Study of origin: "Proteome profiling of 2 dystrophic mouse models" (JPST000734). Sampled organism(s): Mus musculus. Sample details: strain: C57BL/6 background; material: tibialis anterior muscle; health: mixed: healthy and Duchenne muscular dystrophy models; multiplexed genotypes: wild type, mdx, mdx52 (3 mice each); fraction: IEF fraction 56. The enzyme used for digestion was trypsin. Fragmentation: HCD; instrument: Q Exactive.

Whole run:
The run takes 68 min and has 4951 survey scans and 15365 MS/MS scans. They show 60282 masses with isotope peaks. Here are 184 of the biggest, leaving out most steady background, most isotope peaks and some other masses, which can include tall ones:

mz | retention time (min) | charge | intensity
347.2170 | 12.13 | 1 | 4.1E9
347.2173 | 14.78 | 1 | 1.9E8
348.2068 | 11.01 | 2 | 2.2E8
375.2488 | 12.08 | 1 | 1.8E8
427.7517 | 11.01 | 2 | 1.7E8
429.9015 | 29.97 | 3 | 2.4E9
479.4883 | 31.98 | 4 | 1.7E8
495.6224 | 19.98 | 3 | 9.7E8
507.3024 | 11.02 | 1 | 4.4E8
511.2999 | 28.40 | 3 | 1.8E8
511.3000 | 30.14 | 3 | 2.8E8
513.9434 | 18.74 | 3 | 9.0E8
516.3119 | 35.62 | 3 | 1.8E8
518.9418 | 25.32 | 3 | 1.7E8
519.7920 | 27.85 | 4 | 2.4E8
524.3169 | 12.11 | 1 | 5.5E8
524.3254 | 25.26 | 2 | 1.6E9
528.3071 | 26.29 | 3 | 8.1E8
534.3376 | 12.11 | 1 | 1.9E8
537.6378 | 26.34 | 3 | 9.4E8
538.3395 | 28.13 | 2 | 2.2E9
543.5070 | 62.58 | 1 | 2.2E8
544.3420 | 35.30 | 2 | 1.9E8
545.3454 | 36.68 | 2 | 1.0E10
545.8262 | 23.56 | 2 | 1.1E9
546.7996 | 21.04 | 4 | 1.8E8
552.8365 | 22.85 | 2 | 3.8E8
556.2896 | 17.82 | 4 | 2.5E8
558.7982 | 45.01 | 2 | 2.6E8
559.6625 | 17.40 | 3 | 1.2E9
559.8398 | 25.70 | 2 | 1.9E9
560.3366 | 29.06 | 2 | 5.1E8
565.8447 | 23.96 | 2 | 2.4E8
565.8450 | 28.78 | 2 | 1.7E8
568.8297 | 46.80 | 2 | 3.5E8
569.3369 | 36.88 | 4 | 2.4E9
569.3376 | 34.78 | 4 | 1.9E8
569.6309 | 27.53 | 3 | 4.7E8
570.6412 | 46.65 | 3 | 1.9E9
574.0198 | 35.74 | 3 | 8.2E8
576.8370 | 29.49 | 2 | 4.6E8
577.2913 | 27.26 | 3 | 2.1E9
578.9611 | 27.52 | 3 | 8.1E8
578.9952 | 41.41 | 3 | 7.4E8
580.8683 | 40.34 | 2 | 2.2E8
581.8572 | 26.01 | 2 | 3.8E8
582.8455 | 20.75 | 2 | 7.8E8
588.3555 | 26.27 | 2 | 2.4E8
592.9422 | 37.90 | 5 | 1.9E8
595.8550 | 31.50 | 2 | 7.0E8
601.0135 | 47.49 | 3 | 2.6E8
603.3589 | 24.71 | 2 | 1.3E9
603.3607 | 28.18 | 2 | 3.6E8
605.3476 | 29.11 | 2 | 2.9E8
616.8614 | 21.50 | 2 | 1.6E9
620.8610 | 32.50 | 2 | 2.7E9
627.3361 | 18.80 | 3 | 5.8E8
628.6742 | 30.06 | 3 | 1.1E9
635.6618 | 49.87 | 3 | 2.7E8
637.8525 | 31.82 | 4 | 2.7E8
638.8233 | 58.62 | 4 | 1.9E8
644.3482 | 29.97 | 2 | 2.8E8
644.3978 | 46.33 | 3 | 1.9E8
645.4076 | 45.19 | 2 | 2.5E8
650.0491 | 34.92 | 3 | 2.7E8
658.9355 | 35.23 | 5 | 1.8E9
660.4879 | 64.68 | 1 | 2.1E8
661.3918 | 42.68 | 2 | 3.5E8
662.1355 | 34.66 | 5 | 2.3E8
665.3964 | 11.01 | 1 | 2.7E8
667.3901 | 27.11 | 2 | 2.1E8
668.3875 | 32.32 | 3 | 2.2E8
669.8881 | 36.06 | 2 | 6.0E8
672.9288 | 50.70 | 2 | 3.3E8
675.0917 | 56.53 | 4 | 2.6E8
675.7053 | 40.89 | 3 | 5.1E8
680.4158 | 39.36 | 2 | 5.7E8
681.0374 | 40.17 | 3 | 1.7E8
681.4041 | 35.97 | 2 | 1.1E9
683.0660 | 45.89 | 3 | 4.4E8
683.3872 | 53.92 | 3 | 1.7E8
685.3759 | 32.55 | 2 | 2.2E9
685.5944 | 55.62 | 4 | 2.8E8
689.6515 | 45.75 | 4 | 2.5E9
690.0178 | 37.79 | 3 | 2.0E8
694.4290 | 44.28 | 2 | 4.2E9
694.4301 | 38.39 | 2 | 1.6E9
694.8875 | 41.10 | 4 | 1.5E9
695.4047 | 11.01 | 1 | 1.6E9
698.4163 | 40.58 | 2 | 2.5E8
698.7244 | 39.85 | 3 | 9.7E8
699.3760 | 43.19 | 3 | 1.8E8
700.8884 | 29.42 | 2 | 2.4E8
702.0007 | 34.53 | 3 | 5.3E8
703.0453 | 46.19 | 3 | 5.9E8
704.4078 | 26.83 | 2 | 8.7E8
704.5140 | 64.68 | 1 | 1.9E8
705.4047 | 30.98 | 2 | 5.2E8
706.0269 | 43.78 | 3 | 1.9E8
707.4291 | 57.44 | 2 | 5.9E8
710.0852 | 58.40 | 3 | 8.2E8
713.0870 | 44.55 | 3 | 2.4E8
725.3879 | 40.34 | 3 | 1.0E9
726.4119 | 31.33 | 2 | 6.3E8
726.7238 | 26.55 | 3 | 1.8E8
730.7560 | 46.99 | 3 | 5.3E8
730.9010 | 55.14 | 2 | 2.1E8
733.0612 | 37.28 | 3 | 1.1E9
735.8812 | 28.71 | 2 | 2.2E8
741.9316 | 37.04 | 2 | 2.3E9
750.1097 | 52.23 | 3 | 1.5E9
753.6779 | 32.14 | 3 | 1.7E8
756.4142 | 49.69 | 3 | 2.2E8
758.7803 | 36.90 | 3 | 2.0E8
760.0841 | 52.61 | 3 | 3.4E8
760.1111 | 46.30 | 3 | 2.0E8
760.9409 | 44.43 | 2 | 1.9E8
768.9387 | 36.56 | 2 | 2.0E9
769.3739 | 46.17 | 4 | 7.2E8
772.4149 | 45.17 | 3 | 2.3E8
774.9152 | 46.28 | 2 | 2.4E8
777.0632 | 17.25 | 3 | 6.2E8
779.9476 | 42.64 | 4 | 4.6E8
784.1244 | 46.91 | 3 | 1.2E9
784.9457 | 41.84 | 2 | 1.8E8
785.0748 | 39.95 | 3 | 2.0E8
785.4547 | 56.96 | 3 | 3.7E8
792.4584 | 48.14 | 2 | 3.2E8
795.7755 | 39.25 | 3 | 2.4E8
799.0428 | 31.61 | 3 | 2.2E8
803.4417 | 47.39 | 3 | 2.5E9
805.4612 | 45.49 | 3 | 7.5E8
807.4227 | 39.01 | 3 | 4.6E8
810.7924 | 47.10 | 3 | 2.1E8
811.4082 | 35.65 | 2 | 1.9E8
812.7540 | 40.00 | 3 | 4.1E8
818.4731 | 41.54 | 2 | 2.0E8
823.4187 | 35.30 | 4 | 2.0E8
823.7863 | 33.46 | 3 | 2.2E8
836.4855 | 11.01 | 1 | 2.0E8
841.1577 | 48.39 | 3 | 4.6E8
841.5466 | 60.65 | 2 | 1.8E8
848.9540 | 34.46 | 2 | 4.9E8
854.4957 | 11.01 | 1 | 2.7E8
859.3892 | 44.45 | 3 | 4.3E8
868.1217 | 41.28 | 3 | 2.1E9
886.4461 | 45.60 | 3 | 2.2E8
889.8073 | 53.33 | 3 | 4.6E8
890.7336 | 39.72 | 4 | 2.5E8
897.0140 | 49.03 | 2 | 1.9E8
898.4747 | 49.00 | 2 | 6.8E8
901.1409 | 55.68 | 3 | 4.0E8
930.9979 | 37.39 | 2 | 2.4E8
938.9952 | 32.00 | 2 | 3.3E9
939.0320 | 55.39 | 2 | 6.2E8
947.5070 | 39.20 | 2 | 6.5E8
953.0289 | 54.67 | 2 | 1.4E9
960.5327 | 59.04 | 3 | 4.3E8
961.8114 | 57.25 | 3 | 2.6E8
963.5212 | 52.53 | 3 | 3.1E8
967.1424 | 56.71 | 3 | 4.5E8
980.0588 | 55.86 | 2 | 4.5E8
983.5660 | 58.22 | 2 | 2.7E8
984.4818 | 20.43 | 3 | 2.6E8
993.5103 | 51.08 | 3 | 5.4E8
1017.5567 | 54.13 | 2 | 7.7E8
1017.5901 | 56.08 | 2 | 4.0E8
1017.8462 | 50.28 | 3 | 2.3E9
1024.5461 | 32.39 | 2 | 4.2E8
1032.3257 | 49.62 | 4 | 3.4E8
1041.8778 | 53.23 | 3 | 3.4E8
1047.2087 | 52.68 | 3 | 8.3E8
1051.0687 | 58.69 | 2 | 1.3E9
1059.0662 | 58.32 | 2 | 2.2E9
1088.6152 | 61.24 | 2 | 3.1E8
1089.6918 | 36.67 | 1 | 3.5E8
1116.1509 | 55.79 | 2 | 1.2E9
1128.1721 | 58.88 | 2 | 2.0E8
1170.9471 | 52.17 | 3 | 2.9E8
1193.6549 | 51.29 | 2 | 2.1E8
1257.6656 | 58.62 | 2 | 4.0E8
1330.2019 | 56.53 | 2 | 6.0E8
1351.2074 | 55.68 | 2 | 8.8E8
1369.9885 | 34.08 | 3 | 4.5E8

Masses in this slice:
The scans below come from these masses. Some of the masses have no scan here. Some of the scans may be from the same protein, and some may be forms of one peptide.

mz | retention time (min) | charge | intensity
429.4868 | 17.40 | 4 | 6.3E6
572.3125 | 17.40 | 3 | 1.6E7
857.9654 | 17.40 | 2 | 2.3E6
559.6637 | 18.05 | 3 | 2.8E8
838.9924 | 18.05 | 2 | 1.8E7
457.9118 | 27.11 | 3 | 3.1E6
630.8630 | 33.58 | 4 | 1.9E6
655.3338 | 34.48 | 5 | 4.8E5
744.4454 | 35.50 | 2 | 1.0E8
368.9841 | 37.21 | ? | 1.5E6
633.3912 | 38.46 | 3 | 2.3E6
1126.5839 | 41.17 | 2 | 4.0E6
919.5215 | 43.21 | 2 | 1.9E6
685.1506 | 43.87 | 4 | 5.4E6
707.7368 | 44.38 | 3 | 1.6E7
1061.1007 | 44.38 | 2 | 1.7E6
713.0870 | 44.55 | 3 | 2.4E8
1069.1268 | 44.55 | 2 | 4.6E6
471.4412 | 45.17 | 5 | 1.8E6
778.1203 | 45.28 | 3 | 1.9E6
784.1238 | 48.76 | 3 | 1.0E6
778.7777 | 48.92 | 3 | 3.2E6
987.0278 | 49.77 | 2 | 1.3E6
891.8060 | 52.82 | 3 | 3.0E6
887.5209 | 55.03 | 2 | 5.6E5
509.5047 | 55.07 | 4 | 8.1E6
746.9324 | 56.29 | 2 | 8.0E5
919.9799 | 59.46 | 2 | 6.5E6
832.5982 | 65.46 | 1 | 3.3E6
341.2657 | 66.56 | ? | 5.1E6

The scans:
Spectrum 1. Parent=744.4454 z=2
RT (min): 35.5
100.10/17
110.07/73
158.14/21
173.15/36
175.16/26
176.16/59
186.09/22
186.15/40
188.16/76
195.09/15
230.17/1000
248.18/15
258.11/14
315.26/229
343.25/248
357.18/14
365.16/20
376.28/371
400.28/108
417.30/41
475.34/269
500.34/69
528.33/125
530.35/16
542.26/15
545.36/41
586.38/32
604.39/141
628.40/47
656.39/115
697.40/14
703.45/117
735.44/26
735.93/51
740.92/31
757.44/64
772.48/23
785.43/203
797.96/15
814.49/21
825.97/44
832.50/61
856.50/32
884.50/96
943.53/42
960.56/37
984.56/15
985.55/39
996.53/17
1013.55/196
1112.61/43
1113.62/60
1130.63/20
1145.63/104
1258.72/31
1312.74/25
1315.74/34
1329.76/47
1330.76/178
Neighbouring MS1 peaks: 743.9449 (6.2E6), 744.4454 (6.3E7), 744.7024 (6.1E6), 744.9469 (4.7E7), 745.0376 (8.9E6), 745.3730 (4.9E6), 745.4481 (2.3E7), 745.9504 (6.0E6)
ID: [+229.1629]-IGQQEVEVK[+229.1629]
Estimated confidence: high, 99%
Close rivals: none
Peak assignments: 186.09 int GQ, 230.17 intact tag, 258.11 int QE, 315.26 a1+, 343.25 b1+, 357.18 int QEV, 376.28 y1+, 400.28 b2+, 475.34 y2+, 500.34 a3+, 528.33 b3+, 586.38 y3-H2O+, 604.39 y3+, 628.40 a4+, 656.39 b4+, 703.45 y4+, 735.44 p-H2O++, 735.93 p-NH3++, 757.44 a5+, 785.43 b5+, 814.49 y5-H2O+, 832.50 y5+, 856.50 a6+, 884.50 b6+, 943.53 y6-NH3+, 960.56 y6+, 985.55 a7+, 996.53 b7-NH3+, 1013.55 b7+, 1112.61 b8+, 1113.62 b8+ M+1, 1145.63 y8+

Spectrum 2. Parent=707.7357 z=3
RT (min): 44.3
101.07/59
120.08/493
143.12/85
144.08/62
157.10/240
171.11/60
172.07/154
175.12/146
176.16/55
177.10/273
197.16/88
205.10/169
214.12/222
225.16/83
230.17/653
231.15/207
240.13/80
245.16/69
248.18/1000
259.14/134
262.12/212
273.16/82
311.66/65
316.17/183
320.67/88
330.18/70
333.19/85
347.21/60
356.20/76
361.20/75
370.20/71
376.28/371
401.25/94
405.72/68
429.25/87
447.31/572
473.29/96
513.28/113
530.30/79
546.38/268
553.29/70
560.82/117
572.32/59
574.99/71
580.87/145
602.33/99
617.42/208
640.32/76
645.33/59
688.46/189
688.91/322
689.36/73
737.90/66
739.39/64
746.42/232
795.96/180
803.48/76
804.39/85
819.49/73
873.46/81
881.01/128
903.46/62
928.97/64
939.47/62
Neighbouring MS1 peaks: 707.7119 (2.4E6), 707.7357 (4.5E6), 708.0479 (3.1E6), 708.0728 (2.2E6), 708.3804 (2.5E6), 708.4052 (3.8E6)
ID: GVGFGLVDSEK[+229.1629]DAAVAK[+229.1629]
Estimated confidence: high, 99%
Close rivals: none
Peak assignments: 120.08 Imm-F, 157.10 b2+, 214.12 b3+, 230.17 intact tag, 262.12 int GFG, 376.28 y1+, 447.31 y2+, 513.28 b6-H2O+, 546.38 y3+, 580.87 y7++, 602.33 int EK[+229.1629]D, 617.42 y4+, 688.46 y5+, 688.91 y9++, 689.36 int DSEK[+229.1629], 746.42 y10++, 795.96 y11++, 803.48 y6+, 873.46 b16++, 881.01 y13++

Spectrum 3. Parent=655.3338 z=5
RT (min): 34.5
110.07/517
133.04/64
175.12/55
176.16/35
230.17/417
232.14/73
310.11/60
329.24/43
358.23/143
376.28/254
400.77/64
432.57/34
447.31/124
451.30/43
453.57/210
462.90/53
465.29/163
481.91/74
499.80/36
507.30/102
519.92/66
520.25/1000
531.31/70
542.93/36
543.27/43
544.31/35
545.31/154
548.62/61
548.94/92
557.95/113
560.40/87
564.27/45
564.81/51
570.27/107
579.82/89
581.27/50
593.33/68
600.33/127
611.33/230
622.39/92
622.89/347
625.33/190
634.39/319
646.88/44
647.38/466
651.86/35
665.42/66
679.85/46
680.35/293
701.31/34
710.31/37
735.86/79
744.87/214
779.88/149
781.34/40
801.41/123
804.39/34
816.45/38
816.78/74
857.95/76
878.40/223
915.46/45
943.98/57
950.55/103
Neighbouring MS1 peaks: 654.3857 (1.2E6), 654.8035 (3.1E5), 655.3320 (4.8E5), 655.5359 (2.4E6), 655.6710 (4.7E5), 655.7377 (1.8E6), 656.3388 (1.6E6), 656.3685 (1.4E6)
ID: [+229.1629]-VNK[+229.1629]EC[+57.0215]C[+57.0215]HGDLLEC[+57.0215]ADD[-18.0106]RAELAK[+229.1629]
Estimated confidence: low, 60%
Close rivals: [+229.1629]-VNK[+229.1629]EC[+57.0215]C[+57.0215]HGDLLEC[+57.0215]AD[-18.0106]DRAELAK[+229.1629] - very low, 15%; [+229.1629]-VNK[+229.1629]EC[+57.0215]C[+57.0215]HGDLLEC[+57.0215]ADDRAE[-18.0106]LAK[+229.1629] - very low, 10%; anything else - very low, 15%
Too few site-determining ions to place the modification firmly.
Peak assignments for the first candidate: 110.07 Imm-H, 133.04 Imm-C(cam), 230.17 intact tag, 310.11 int HGD, 329.24 b1+, 376.28 y1+, 400.77 b3++, 447.31 y2+, 462.90 b7+++, 465.29 b4++, 481.91 b8+++, 507.30 y7++, 520.25 b9+++, 545.31 b5++, 557.95 b10+++, 560.40 y3+, 564.81 y8++, 600.33 y9++, 625.33 b6++, 680.35 y10++, 735.86 y11-H2O++, 744.87 y11++, 779.88 b9++, 801.41 y12++, 857.95 y13++, 915.46 y14++, 943.98 y15++

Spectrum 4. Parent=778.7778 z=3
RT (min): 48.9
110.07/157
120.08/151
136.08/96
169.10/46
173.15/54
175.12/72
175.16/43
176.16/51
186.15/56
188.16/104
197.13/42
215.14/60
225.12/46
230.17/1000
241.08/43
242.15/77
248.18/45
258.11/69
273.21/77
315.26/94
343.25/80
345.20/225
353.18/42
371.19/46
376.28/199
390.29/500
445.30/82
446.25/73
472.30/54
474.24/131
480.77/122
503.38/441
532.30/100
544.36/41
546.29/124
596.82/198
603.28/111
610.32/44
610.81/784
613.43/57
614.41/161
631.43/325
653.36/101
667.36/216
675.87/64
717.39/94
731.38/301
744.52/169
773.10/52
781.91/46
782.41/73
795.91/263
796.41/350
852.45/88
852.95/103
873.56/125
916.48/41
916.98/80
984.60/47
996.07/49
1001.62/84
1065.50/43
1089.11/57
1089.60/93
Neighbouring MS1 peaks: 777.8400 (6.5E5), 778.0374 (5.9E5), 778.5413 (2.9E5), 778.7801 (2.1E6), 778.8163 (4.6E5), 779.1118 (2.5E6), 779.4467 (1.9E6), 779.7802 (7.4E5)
ID: unidentified

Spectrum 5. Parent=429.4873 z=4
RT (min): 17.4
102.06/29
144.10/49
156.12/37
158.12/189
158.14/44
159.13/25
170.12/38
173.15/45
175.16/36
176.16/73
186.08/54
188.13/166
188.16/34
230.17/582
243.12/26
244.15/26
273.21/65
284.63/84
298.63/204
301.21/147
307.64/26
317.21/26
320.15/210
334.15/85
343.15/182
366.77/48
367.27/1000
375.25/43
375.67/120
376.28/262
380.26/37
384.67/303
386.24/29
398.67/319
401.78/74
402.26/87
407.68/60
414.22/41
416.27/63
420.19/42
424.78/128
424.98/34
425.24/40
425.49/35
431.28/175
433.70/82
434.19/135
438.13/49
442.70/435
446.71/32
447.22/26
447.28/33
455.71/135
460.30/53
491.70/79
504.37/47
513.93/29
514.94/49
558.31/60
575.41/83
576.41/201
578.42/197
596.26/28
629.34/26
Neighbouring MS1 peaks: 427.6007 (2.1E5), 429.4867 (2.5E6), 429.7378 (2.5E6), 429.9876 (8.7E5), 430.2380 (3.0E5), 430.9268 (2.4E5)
ID: [+229.1629]-AEQAEADK[+229.1629]K[+229.1629] with a calcium ion in place of two protons (+37.947 Da) (unlocalised)
Estimated confidence: fairly high, 90%
Close rivals: none
Peak assignments: 102.06 Imm-E, 230.17 intact tag, 273.21 a1+, 301.21 b1+, 367.27 y2++, 376.28 y1+, 416.27 y3-NH3++, 424.78 y3++, 424.98 p-H2O++++, 425.24 p-H2O++++ M+1, 425.49 p-H2O++++ M+2, 460.30 y4++, 596.26 b3+

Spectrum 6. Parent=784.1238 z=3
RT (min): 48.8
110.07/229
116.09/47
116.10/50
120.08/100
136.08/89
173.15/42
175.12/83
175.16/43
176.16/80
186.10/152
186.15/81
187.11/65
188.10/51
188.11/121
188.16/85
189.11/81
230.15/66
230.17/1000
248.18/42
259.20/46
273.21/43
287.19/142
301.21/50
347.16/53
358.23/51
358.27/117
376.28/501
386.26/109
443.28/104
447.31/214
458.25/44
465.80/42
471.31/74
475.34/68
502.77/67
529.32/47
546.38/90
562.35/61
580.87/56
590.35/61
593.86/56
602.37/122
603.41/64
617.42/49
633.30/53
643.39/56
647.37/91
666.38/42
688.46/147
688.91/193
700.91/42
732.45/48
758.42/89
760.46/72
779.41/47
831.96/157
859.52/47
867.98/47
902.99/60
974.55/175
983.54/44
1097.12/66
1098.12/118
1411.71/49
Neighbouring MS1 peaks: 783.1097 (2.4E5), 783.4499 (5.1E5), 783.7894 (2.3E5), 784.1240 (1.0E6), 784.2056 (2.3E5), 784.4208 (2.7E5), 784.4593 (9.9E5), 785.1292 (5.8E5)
Compared with scan 2, this peptide measures about 229.16 Da heavier. Shared peaks include scan 2's y1+, y2+, y3+, y4+, y5+, y7++ and y9++. Shifted by that mass: that scan's b2+ to 386.26, b3+ to 443.28.
ID: [+229.1629]-GVGFGLVDSEK[+229.1629]DAAVAK[+229.1629]
Estimated confidence: high, 99%
Close rivals: none
Peak assignments: 120.08 Imm-F, 230.17 intact tag, 259.20 a1+, 287.19 b1+, 358.27 a2+, 376.28 y1+, 386.26 b2+, 443.28 b3+, 447.31 y2+, 546.38 y3+, 562.35 a4+, 580.87 y7++, 590.35 b4+, 617.42 y4+, 647.37 b5+, 688.46 y5+, 688.91 y9++, 760.46 b6+, 831.96 b12++, 859.52 b7+, 902.99 b14++, 974.55 b8+

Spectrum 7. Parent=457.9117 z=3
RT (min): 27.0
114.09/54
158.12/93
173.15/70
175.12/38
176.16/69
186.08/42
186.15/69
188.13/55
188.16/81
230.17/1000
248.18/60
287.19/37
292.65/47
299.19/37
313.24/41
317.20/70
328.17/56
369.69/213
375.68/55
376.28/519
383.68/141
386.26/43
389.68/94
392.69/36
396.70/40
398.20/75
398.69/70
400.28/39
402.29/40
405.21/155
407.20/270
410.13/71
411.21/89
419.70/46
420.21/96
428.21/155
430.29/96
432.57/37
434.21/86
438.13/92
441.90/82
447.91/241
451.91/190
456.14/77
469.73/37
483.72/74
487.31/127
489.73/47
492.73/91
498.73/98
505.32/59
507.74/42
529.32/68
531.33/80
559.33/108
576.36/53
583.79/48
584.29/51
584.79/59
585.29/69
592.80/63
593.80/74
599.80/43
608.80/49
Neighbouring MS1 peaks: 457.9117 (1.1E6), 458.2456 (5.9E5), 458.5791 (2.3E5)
ID: unknown

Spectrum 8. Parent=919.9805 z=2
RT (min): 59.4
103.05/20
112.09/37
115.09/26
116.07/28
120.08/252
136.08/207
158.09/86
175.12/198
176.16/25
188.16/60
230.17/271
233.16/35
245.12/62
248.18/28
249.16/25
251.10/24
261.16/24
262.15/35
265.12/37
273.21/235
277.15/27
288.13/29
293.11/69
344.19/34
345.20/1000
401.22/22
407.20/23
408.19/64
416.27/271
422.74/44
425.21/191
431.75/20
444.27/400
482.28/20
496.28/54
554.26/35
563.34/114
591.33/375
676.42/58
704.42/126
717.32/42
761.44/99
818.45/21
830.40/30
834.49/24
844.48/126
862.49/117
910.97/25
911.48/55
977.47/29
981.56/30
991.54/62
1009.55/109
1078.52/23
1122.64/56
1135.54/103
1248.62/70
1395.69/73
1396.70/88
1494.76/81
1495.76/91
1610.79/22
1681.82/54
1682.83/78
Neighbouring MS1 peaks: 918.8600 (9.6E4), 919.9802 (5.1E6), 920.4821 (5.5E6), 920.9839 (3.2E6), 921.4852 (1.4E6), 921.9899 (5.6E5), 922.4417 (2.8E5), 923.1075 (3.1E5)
ID: [+229.1629]-DVFLGTFLYEYSR
Estimated confidence: high, 99%
Close rivals: none
Peak assignments: 112.09 Imm-R-NH3, 120.08 Imm-F, 136.08 Imm-Y, 158.09 y1-NH3+, 175.12 y1+, 230.17 intact tag, 233.16 int FL-CO, 245.12 y2-NH3+, 249.16 int LY-CO, 251.10 int YS, 261.16 int FL, 262.15 y2+, 265.12 int YE-CO, 277.15 int LY, 293.11 int YE, 345.20 b1+, 407.20 y3-H2O+, 408.19 y3-NH3+, 416.27 a2+, 425.21 y3+, 444.27 b2+, 554.26 y4+, 563.34 a3+, 591.33 b3+, 676.42 a4+, 704.42 b4+, 717.32 y5+, 761.44 b5+, 830.40 y6+, 834.49 a6+, 844.48 b6-H2O+, 862.49 b6+, 910.97 p-H2O++, 977.47 y7+, 981.56 a7+, 991.54 b7-H2O+, 1009.55 b7+, 1078.52 y8+, 1122.64 b8+, 1135.54 y9+, 1248.62 y10+, 1395.69 y11+, 1396.70 y11+ M+1, 1494.76 y12+, 1495.76 y12+ M+1

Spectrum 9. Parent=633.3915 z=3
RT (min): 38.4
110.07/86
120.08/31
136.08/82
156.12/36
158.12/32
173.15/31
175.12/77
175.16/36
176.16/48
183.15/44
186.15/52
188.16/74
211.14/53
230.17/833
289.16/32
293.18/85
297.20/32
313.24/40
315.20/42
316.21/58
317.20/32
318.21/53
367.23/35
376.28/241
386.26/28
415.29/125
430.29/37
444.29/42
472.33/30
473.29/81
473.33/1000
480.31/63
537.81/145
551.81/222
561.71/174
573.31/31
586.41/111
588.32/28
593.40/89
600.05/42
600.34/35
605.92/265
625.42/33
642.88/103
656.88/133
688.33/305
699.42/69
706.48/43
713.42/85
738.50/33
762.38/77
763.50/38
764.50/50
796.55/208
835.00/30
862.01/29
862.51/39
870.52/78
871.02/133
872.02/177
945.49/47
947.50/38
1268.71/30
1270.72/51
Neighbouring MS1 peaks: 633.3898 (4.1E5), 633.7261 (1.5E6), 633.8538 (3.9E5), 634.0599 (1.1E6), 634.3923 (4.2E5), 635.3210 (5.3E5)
ID: [+229.1629]-DK[+100.0160]DGK[+229.1629]PLLPK[+229.1629]
Estimated confidence: fairly high, 85%
Close rivals: anything else - very low, 15%
Peak assignments: 183.15 int PL-CO, 211.14 int PL, 230.17 intact tag, 317.20 a1+, 376.28 y1+, 415.29 int GK[+229.1629], 473.33 y2+, 551.81 b5++, 573.31 b2+, 586.41 y3+, 600.34 b6++, 605.92 y7++, 625.42 int GK[+229.1629]PL, 656.88 b7++, 688.33 b3+, 713.42 b8++, 796.55 y5+

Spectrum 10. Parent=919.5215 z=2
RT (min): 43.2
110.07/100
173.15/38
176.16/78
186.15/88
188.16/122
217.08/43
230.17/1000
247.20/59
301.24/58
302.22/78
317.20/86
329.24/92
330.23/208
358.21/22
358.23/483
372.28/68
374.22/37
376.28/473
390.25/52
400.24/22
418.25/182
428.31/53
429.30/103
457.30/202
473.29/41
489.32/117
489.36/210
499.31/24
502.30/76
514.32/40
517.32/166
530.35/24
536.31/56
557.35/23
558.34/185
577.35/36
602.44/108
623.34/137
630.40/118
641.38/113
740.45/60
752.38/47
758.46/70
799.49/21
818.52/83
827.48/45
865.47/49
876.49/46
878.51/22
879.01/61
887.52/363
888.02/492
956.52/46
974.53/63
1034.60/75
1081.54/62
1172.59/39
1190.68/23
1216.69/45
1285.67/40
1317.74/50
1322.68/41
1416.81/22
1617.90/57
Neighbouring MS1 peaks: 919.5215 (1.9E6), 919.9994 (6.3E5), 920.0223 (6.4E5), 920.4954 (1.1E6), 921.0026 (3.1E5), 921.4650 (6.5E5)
ID: [+229.1629]-QVTM[+15.9949]VSESEILK[+229.1629]
Estimated confidence: high, 99%
Close rivals: none
Peak assignments: 230.17 intact tag, 330.23 a1+, 358.23 b1+, 376.28 y1+, 429.30 a2+, 457.30 b2+, 489.36 y2+, 530.35 a3+, 558.34 b3+, 602.44 y3+, 641.38 b4-CH4SO+, 740.45 b5-CH4SO+, 818.52 y5+, 827.48 b6-CH4SO+, 887.52 p-CH4SO++, 888.02 p-CH4SO++ M+1, 956.52 b7-CH4SO+, 1034.60 y7+, 1216.69 y9-CH4SO+, 1317.74 y10-CH4SO+, 1416.81 y11-CH4SO+

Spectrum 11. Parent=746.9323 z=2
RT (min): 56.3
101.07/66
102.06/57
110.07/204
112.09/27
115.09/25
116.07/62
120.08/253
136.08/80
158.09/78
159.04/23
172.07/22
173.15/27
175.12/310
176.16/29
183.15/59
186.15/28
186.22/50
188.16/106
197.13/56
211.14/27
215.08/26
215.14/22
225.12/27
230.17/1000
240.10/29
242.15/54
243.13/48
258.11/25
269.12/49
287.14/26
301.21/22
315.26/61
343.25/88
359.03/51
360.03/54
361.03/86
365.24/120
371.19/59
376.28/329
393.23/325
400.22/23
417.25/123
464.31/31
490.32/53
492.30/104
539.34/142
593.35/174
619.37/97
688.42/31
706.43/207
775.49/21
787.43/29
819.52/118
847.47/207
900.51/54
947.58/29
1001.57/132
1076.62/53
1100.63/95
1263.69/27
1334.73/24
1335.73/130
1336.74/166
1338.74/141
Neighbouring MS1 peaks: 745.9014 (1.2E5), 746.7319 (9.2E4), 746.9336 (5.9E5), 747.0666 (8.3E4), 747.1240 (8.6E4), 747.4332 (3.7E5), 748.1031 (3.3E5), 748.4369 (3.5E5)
ID: [+229.1629]-YVTLLQELER
Estimated confidence: high, 99%
Close rivals: none
Peak assignments: 101.07 Imm-Q, 102.06 Imm-E, 112.09 Imm-R-NH3, 136.08 Imm-Y, 158.09 y1-NH3+, 175.12 y1+, 230.17 intact tag, 287.14 y2-NH3+, 365.24 a1+, 371.19 int LQE, 393.23 b1+, 400.22 y3-NH3+, 417.25 y3+, 464.31 a2+, 492.30 b2+, 593.35 b3+, 688.42 b4-H2O+, 706.43 b4+, 787.43 y6+, 819.52 b5+, 900.51 y7+, 947.58 b6+, 1001.57 y8+, 1076.62 b7+, 1100.63 y9+

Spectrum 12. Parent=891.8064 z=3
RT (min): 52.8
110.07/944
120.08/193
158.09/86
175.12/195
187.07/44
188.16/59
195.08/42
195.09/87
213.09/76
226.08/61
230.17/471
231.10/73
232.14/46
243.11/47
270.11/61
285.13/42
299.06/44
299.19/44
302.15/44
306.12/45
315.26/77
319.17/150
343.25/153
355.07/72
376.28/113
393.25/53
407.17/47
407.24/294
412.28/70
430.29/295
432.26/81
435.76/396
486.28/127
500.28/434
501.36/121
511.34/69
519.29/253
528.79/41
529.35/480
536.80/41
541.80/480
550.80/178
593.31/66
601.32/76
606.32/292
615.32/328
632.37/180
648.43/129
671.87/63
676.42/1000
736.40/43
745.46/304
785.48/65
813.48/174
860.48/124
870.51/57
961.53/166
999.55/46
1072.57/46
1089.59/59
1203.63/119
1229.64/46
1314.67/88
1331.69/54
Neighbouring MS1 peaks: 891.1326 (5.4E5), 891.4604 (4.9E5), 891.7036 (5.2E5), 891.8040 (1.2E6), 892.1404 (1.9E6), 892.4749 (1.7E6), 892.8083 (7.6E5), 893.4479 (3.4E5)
ID: [+229.1629]-LSVFHGETEIQNQTDLLSLSGR
Estimated confidence: high, 99%
Close rivals: none
Peak assignments: 110.07 Imm-H, 120.08 Imm-F, 158.09 y1-NH3+, 175.12 y1+, 187.07 int GE, 195.09 int HG, 213.09 int ET-H2O, 230.17 intact tag, 231.10 int ET, 232.14 y2+, 243.11 int QN, 285.13 int FH, 302.15 y3-NH3+, 315.26 a1+, 319.17 y3+, 343.25 b1+, 407.24 b5++, 412.28 b2-H2O+, 430.29 b2+, 432.26 y4+, 435.76 b6++, 500.28 b7++, 501.36 a3+, 511.34 b3-H2O+, 519.29 y5+, 529.35 b3+, 541.80 b8-H2O++, 550.80 b8++, 593.31 y11-H2O++, 606.32 b9-H2O++, 615.32 b9++, 632.37 y6+, 648.43 a4+, 671.87 b10++, 676.42 b4+, 745.46 y7+, 785.48 a5+, 813.48 b5+, 860.48 y8+, 870.51 b6+, 961.53 y9+, 999.55 b7+, 1072.57 y10-NH3+, 1089.59 y10+, 1203.63 y11+, 1229.64 b9+, 1314.67 y12-NH3+, 1331.69 y12+

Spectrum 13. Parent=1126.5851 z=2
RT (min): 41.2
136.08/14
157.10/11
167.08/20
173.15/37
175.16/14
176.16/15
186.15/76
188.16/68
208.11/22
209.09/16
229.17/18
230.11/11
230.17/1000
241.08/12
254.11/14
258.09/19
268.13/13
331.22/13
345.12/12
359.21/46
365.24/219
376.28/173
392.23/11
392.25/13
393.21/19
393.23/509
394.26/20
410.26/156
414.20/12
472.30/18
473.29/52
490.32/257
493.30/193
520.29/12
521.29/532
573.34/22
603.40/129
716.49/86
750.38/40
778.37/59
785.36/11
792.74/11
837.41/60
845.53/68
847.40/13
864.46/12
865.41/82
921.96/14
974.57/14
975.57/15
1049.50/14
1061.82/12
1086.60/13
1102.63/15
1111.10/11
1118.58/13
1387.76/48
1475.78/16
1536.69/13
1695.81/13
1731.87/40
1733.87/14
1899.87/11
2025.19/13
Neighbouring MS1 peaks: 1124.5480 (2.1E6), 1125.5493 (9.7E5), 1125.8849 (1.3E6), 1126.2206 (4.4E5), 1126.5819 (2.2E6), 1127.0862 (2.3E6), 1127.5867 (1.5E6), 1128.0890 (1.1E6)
ID: [+229.1629]-YQPC[+57.0215]SPSTQEELINK[+229.1629]
Estimated confidence: high, 99%
Close rivals: none
Peak assignments: 136.08 Imm-Y, 230.11 int TQ, 230.17 intact tag, 258.09 int PC[+57.0215], 345.12 int PC[+57.0215]S, 365.24 a1+, 376.28 y1+, 393.23 b1+, 414.20 int PSTQ, 473.29 y2-NH3+, 490.32 y2+, 493.30 a2+, 521.29 b2+, 603.40 y3+, 716.49 y4+, 750.38 a4+, 778.37 b4+, 837.41 a5+, 845.53 y5+, 847.40 b5-H2O+, 865.41 b5+, 921.96 y14-NH3++, 974.57 y6+, 975.57 y6+ M+1, 1049.50 b7+, 1102.63 y7+, 1387.76 y10+, 1536.69 b11+, 1731.87 y13+

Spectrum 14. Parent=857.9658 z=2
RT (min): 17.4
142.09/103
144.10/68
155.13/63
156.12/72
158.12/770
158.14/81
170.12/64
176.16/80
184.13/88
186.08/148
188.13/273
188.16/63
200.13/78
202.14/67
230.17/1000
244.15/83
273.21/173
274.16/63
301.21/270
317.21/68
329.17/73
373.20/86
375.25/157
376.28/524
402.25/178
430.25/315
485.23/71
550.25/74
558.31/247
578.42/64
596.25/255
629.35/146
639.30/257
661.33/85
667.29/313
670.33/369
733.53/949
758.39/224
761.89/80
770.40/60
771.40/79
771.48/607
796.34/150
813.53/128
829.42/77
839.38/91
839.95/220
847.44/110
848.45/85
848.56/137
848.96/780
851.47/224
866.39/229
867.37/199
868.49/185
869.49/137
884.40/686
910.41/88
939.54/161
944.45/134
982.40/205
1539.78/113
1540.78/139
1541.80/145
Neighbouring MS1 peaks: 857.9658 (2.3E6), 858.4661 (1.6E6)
ID: [+229.1629]-AEQAEADK[+229.1629]K[+229.1629] and a calcium ion in place of two protons (+37.947 Da), position not fixed by the fragments
Estimated confidence: fairly high, 90%
Close rivals: none
Peak assignments: 230.17 intact tag, 273.21 a1+, 301.21 b1+, 376.28 y1+, 402.25 a2+, 430.25 b2+, 558.31 b3+, 629.35 b4+, 661.33 b8-H2O++, 670.33 b8++, 733.53 y2+, 796.34 b5+, 839.38 a6+, 848.56 y3+, 848.96 p-H2O++, 867.37 b6+, 982.40 b7+

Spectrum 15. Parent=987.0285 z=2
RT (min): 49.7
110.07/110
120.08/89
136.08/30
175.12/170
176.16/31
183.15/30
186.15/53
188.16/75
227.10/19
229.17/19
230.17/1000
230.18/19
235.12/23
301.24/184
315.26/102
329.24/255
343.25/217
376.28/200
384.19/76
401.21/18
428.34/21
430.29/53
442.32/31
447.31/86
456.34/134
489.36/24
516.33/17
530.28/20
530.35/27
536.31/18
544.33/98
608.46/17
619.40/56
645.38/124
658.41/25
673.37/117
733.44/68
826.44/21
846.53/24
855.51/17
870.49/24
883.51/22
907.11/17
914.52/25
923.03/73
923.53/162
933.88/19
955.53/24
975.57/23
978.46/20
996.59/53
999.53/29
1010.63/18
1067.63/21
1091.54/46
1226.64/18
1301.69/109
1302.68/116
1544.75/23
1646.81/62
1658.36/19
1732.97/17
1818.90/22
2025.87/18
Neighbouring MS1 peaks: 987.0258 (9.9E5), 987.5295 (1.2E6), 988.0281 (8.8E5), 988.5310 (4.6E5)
ID: [+229.1629]-LLYNLEM[+15.9949]EQM[+15.9949]AK[+229.1629]
Estimated confidence: high, 99%
Close rivals: none
Peak assignments: 136.08 Imm-Y, 230.17 intact tag, 315.26 a1+, 343.25 b1+, 376.28 y1+, 428.34 a2+, 430.29 y2-NH3+, 447.31 y2+, 456.34 b2+, 530.35 y3-CH4SO+, 619.40 b3+, 658.41 y4-CH4SO+, 733.44 b4+, 846.53 b5+, 975.57 b6+

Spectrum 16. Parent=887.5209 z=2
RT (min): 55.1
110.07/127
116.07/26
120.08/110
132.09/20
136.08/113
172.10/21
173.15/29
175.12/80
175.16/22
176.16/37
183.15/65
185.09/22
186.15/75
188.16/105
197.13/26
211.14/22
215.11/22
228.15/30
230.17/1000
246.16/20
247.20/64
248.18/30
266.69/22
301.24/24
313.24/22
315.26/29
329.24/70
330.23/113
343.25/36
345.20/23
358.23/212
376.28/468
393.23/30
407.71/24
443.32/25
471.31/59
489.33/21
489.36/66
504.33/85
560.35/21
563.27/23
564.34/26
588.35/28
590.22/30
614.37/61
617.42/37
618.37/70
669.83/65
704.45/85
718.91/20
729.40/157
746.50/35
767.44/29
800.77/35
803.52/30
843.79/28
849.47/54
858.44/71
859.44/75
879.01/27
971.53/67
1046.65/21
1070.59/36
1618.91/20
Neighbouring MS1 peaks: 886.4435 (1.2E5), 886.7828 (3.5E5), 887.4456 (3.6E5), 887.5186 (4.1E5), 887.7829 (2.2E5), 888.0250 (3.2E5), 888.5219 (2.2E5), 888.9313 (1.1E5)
ID: [+229.1629]-QLE[+14.0157]DELVSLQK[+229.1629]
Estimated confidence: fairly high, 90%
Close rivals: none
Peak assignments: 230.17 intact tag, 330.23 a1+, 358.23 b1+, 376.28 y1+, 443.32 a2+, 471.31 b2+, 504.33 y2+, 614.37 b3+, 617.42 y3+, 704.45 y4+, 729.40 b4+, 803.52 y5+, 858.44 b5+, 859.44 b5+ M+1, 879.01 p-NH3++, 971.53 b6+, 1070.59 b7+

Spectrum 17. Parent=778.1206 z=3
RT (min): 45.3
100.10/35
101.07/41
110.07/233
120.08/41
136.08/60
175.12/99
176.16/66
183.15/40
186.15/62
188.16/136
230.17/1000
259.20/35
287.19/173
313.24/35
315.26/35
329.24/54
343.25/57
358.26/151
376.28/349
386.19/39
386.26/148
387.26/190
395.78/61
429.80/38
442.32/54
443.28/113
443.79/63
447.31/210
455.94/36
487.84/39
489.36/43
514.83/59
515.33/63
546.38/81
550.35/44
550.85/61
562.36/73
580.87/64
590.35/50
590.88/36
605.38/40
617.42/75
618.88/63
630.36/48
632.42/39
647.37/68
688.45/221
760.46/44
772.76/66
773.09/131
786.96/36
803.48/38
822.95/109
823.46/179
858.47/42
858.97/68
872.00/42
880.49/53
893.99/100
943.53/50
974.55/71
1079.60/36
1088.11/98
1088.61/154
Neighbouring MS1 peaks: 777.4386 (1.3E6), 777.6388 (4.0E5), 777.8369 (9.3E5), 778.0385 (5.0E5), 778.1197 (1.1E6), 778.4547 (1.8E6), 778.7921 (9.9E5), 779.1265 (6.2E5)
ID: [+229.1629]-GVGFGLVDS[-18.0106]EK[+229.1629]DAAVAK[+229.1629]
Estimated confidence: low, 45%
Close rivals: [+229.1629]-GVGFGLVDSE[-18.0106]K[+229.1629]DAAVAK[+229.1629] - very low, 30%; [+229.1629]-GVGFGLVD[-18.0106]SEK[+229.1629]DAAVAK[+229.1629] - very low, 10%; anything else - very low, 15%
Too few site-determining ions to place the modification firmly.
Peak assignments for the first candidate: 120.08 Imm-F, 230.17 intact tag, 259.20 a1+, 287.19 b1+, 358.26 a2+, 376.28 y1+, 386.26 b2+, 443.28 b3+, 447.31 y2+, 546.38 y3+, 562.36 a4+, 580.87 y7++, 590.35 b4+, 617.42 y4+, 647.37 b5+, 688.45 y5+, 760.46 b6+, 786.96 y11++, 803.48 y6+, 822.95 b12++, 823.46 b12++ M+1, 858.47 b13++, 858.97 b13++ M+1, 872.00 y13++, 893.99 b14++, 943.53 b15++, 974.55 b8+

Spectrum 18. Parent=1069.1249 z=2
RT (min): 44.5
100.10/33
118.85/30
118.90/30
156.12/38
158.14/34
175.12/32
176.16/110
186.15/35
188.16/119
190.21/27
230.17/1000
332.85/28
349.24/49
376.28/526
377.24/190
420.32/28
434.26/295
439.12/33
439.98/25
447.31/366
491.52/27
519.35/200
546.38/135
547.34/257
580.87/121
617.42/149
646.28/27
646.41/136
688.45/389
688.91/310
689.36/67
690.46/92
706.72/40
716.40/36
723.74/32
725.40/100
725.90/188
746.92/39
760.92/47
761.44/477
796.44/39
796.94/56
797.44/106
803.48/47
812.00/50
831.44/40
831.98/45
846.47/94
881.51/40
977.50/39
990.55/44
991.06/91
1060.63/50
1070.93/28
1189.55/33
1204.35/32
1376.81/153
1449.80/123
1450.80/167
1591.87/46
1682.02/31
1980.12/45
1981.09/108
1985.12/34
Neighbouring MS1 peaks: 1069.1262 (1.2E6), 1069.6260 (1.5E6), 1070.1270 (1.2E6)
Compared with scan 2, the neutral mass is about 16.05 Da heavier. Shared peaks include that scan's y1+, y2+, y3+, y4+, y5+, y6+, y7++ and y9++.
ID: [+229.1629]-FGLVDSEK[+229.1629]DAAVAK[+229.1629]
Estimated confidence: high, 99%
Close rivals: none
Peak assignments: 230.17 intact tag, 349.24 a1+, 376.28 y1+, 377.24 b1+, 434.26 b2+, 447.31 y2+, 519.35 a3+, 546.38 y3+, 547.34 b3+, 580.87 y7++, 617.42 y4+, 646.41 b4+, 688.45 y5+, 688.91 y9++, 716.40 b9-H2O++, 725.40 b9++, 760.92 b10++, 761.44 b5+, 796.44 b11++, 796.94 b11++ M+1, 797.44 b11++ M+2, 803.48 y6+, 977.50 b7+, 1376.81 y9+, 1449.80 b9+, 1450.80 b9+ M+1, 1591.87 b11+

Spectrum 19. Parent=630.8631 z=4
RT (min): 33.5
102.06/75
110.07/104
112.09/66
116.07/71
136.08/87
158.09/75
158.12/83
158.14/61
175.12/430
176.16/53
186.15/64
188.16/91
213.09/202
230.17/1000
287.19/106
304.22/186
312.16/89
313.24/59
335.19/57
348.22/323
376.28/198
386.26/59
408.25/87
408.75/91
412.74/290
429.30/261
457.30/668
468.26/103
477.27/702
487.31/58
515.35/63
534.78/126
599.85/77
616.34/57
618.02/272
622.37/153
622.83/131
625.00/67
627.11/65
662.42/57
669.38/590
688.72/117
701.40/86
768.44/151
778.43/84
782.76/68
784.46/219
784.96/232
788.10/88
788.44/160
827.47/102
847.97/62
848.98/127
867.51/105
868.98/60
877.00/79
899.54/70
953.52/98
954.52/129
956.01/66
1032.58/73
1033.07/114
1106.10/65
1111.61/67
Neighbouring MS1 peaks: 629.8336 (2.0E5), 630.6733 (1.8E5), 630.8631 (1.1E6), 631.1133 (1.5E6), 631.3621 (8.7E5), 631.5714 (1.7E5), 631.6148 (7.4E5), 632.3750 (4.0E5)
ID: [+229.1629]-GK[+42.0106]PDVVVK[+229.1629]EDEEYK[+229.1629]R
Estimated confidence: fairly high, 90%
Close rivals: none
Peak assignments: 102.06 Imm-E, 112.09 Imm-R-NH3, 136.08 Imm-Y, 158.09 y1-NH3+, 175.12 y1+, 213.09 int PD, 230.17 intact tag, 287.19 b1+, 312.16 int PDV, 335.19 b4++, 348.22 y3++, 412.74 y4++, 429.30 a2+, 457.30 b2+, 468.26 y5-H2O++, 477.27 y5++, 487.31 int K[+229.1629]E, 515.35 y2-NH3+, 534.78 y6++, 618.02 y11+++, 662.42 b8++, 669.38 b4+, 688.72 y13+++, 701.40 int VK[+229.1629]ED, 768.44 b5+, 784.46 b10++, 784.96 b10++ M+1, 827.47 y9++, 848.98 b11++, 867.51 b6+, 877.00 y10++, 953.52 y5+, 1032.58 y13++, 1033.07 y13++ M+1

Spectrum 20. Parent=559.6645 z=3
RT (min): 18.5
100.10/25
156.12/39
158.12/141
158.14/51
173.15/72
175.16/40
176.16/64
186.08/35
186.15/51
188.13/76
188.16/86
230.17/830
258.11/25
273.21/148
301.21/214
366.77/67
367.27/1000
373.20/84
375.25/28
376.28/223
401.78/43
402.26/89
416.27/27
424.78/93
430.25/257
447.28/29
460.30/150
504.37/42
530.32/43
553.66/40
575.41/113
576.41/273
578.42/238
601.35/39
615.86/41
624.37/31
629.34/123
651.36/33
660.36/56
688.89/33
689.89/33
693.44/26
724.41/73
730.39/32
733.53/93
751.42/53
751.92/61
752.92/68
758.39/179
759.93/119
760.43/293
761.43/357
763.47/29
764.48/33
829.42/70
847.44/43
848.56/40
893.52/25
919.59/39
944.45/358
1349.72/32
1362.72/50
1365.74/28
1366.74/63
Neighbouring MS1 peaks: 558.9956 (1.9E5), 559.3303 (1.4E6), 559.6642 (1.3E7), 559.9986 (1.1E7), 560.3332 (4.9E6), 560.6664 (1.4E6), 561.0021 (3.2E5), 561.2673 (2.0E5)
Relative to scan 14, the neutral mass is about 37.95 Da lighter. The peaks in common include that scan's b1+, b2+, b4+, y1+, y2+ and y3+. Shifted by that mass, divided by the ion's charge: scan 14's b5+ to 758.39, b6+ to 829.42, b7+ to 944.45, b8++ to 651.36.
ID: [+229.1629]-AEQAEADK[+229.1629]K[+229.1629]
Estimated confidence: high, 99%
Close rivals: none
Peak assignments: 230.17 intact tag, 258.11 int EQ, 273.21 a1+, 301.21 b1+, 367.27 y2++, 376.28 y1+, 402.26 a2+, 416.27 y3-NH3++, 424.78 y3++, 430.25 b2+, 460.30 y4++, 530.32 a3+, 553.66 p-H2O+++, 601.35 a4+, 615.86 y7-NH3++, 624.37 y7++, 629.34 b4+, 651.36 b8++, 688.89 y8++, 730.39 a5+, 733.53 y2+, 758.39 b5+, 829.42 b6+, 848.56 y3+, 919.59 y4+, 944.45 b7+

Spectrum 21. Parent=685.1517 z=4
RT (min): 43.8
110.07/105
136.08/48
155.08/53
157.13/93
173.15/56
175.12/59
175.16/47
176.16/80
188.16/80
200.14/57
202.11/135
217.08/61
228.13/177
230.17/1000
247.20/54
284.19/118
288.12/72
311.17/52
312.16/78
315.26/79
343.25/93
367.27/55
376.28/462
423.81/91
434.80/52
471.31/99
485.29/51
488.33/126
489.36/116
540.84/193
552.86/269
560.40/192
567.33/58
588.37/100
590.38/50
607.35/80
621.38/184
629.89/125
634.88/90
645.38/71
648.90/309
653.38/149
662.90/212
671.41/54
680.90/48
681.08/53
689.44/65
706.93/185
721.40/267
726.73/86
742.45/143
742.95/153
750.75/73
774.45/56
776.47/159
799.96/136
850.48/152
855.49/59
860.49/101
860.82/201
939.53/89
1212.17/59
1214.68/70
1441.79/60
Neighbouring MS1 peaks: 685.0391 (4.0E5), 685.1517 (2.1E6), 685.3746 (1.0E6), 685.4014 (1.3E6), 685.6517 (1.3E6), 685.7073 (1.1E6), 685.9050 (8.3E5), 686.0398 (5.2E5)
ID: [+229.1629]-LK[+229.1629]GTED[-18.0106]ELDK[+229.1629]YSEALK[+229.1629]
Estimated confidence: low, 55%
Close rivals: [+229.1629]-LK[+229.1629]GTE[-18.0106]DELDK[+229.1629]YSEALK[+229.1629] - very low, 10%; [+229.1629]-LK[+229.1629]GTEDE[-18.0106]LDK[+229.1629]YSEALK[+229.1629] - very low, 10%; [+229.1629]-LK[+229.1629]GT[-18.0106]EDELDK[+229.1629]YSEALK[+229.1629] - very low, 10%; anything else - very low, 15%
Too few site-determining ions to place the modification firmly.
Peak assignments for the first candidate: 136.08 Imm-Y, 230.17 intact tag, 288.12 int GTE, 315.26 a1+, 343.25 b1+, 376.28 y1+, 489.36 y2+, 560.40 y3+, 607.35 b7++, 645.38 int K[+229.1629]GTE, 648.90 y7++, 680.90 p-NH3++++, 689.44 y4+, 721.40 b9++, 726.73 b13+++, 776.47 y5+, 939.53 y6+, 1441.79 b9+

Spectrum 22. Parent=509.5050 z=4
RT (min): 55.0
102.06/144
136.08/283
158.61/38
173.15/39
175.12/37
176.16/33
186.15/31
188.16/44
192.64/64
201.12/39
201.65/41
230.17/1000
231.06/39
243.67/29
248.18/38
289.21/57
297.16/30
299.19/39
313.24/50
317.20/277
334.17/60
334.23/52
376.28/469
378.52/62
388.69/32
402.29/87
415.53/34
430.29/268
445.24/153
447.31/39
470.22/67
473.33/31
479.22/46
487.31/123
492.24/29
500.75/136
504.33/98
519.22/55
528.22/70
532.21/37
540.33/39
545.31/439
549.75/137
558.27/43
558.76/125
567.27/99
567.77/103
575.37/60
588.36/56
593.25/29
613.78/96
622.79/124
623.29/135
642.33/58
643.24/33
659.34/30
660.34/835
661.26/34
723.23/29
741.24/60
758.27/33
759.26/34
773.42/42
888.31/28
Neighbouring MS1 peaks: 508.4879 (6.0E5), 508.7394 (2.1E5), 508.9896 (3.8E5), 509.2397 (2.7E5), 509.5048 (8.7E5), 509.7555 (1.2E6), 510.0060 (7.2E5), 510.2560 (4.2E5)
ID: unidentified

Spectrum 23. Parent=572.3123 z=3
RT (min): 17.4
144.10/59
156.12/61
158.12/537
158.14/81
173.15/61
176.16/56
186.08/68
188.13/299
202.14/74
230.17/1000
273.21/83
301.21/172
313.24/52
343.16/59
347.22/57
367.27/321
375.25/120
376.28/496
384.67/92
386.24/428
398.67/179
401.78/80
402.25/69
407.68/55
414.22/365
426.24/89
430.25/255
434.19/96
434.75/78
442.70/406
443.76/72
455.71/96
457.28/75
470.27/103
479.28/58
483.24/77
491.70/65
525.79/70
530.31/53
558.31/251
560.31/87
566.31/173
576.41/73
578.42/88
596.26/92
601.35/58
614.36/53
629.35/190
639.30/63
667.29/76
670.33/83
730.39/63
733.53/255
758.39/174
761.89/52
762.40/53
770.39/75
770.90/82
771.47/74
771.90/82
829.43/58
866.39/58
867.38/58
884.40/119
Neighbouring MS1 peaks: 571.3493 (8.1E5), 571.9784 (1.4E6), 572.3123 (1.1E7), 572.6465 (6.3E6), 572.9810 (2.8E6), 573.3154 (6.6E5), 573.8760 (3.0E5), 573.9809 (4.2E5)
ID: no peptide assigned

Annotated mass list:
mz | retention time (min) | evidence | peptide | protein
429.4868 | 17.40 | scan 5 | [+229.1629]-AEQAEADK[+229.1629]K[+229.1629] with a calcium ion in place of two protons (+37.947 Da); the site is not settled | Tpm1 (or a close relative)
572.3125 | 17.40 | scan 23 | not assigned | -
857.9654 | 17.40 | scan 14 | [+229.1629]-AEQAEADK[+229.1629]K[+229.1629] with a calcium ion in place of two protons (+37.947 Da) (unlocalised) | Tpm1 (or a close relative)
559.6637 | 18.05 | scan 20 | [+229.1629]-AEQAEADK[+229.1629]K[+229.1629] | Tpm1 (or a close relative)
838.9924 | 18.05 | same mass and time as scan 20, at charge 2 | [+229.1629]-AEQAEADK[+229.1629]K[+229.1629] | Tpm1 (or a close relative)
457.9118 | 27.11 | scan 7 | not assigned | -
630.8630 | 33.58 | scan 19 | [+229.1629]-GK[+42.0106]PDVVVK[+229.1629]EDEEYK[+229.1629]R | Acat1
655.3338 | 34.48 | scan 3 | [+229.1629]-VNK[+229.1629]EC[+57.0215]C[+57.0215]HGDLLEC[+57.0215]ADD[-18.0106]RAELAK[+229.1629] (site uncertain) | Alb
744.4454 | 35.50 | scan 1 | [+229.1629]-IGQQEVEVK[+229.1629] | C3
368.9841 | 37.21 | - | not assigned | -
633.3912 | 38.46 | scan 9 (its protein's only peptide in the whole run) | [+229.1629]-DK[+100.0160]DGK[+229.1629]PLLPK[+229.1629] | Cast (rests on one peptide)
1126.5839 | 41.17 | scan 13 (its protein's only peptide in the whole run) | [+229.1629]-YQPC[+57.0215]SPSTQEELINK[+229.1629] | Gfm1 (rests on one peptide)
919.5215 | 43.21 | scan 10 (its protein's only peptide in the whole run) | [+229.1629]-QVTM[+15.9949]VSESEILK[+229.1629] | Fam120b (rests on one peptide)
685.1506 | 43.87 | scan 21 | [+229.1629]-LK[+229.1629]GTED[-18.0106]ELDK[+229.1629]YSEALK[+229.1629] (site uncertain) | Tpm1 (or a close relative)
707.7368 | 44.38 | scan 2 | GVGFGLVDSEK[+229.1629]DAAVAK[+229.1629] | Casq1
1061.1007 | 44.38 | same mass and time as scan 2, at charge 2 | GVGFGLVDSEK[+229.1629]DAAVAK[+229.1629] | Casq1
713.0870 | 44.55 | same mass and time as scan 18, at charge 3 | [+229.1629]-FGLVDSEK[+229.1629]DAAVAK[+229.1629] | Casq1
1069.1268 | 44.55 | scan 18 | [+229.1629]-FGLVDSEK[+229.1629]DAAVAK[+229.1629] | Casq1
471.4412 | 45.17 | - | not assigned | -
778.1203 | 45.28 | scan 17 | [+229.1629]-GVGFGLVDS[-18.0106]EK[+229.1629]DAAVAK[+229.1629] (site uncertain) | Casq1
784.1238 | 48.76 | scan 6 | [+229.1629]-GVGFGLVDSEK[+229.1629]DAAVAK[+229.1629] | Casq1
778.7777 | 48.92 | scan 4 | not assigned | -
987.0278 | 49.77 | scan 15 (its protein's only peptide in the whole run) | [+229.1629]-LLYNLEM[+15.9949]EQM[+15.9949]AK[+229.1629] | Arfgef1 (rests on one peptide)
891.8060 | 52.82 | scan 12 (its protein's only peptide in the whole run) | [+229.1629]-LSVFHGETEIQNQTDLLSLSGR | Iars1 (rests on one peptide)
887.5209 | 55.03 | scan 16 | [+229.1629]-QLE[+14.0157]DELVSLQK[+229.1629] | Tpm1
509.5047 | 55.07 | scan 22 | not assigned | -
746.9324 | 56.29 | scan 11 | [+229.1629]-YVTLLQELER | Arhgef6
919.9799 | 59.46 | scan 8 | [+229.1629]-DVFLGTFLYEYSR | Alb
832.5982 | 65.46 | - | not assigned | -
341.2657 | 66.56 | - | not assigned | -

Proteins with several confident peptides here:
- Scans 2, 6, 17 and 18: 2 peptides of Calsequestrin-1 (Casq1, O09165). These scans cover residues 103-119 of its 405 residues.
- Scans 3 and 8: 2 peptides of Albumin (Alb, P07724). These scans cover residues 265-286 and 348-360 of its 608 residues.
- Scans 5, 14, 16, 20 and 21: 3 peptides of Tropomyosin alpha-1 chain (Tpm1, P58771). These scans cover residues 22-30, 38-48 and 50-65 of its 284 residues. 2 of the peptides could also come from a close relative.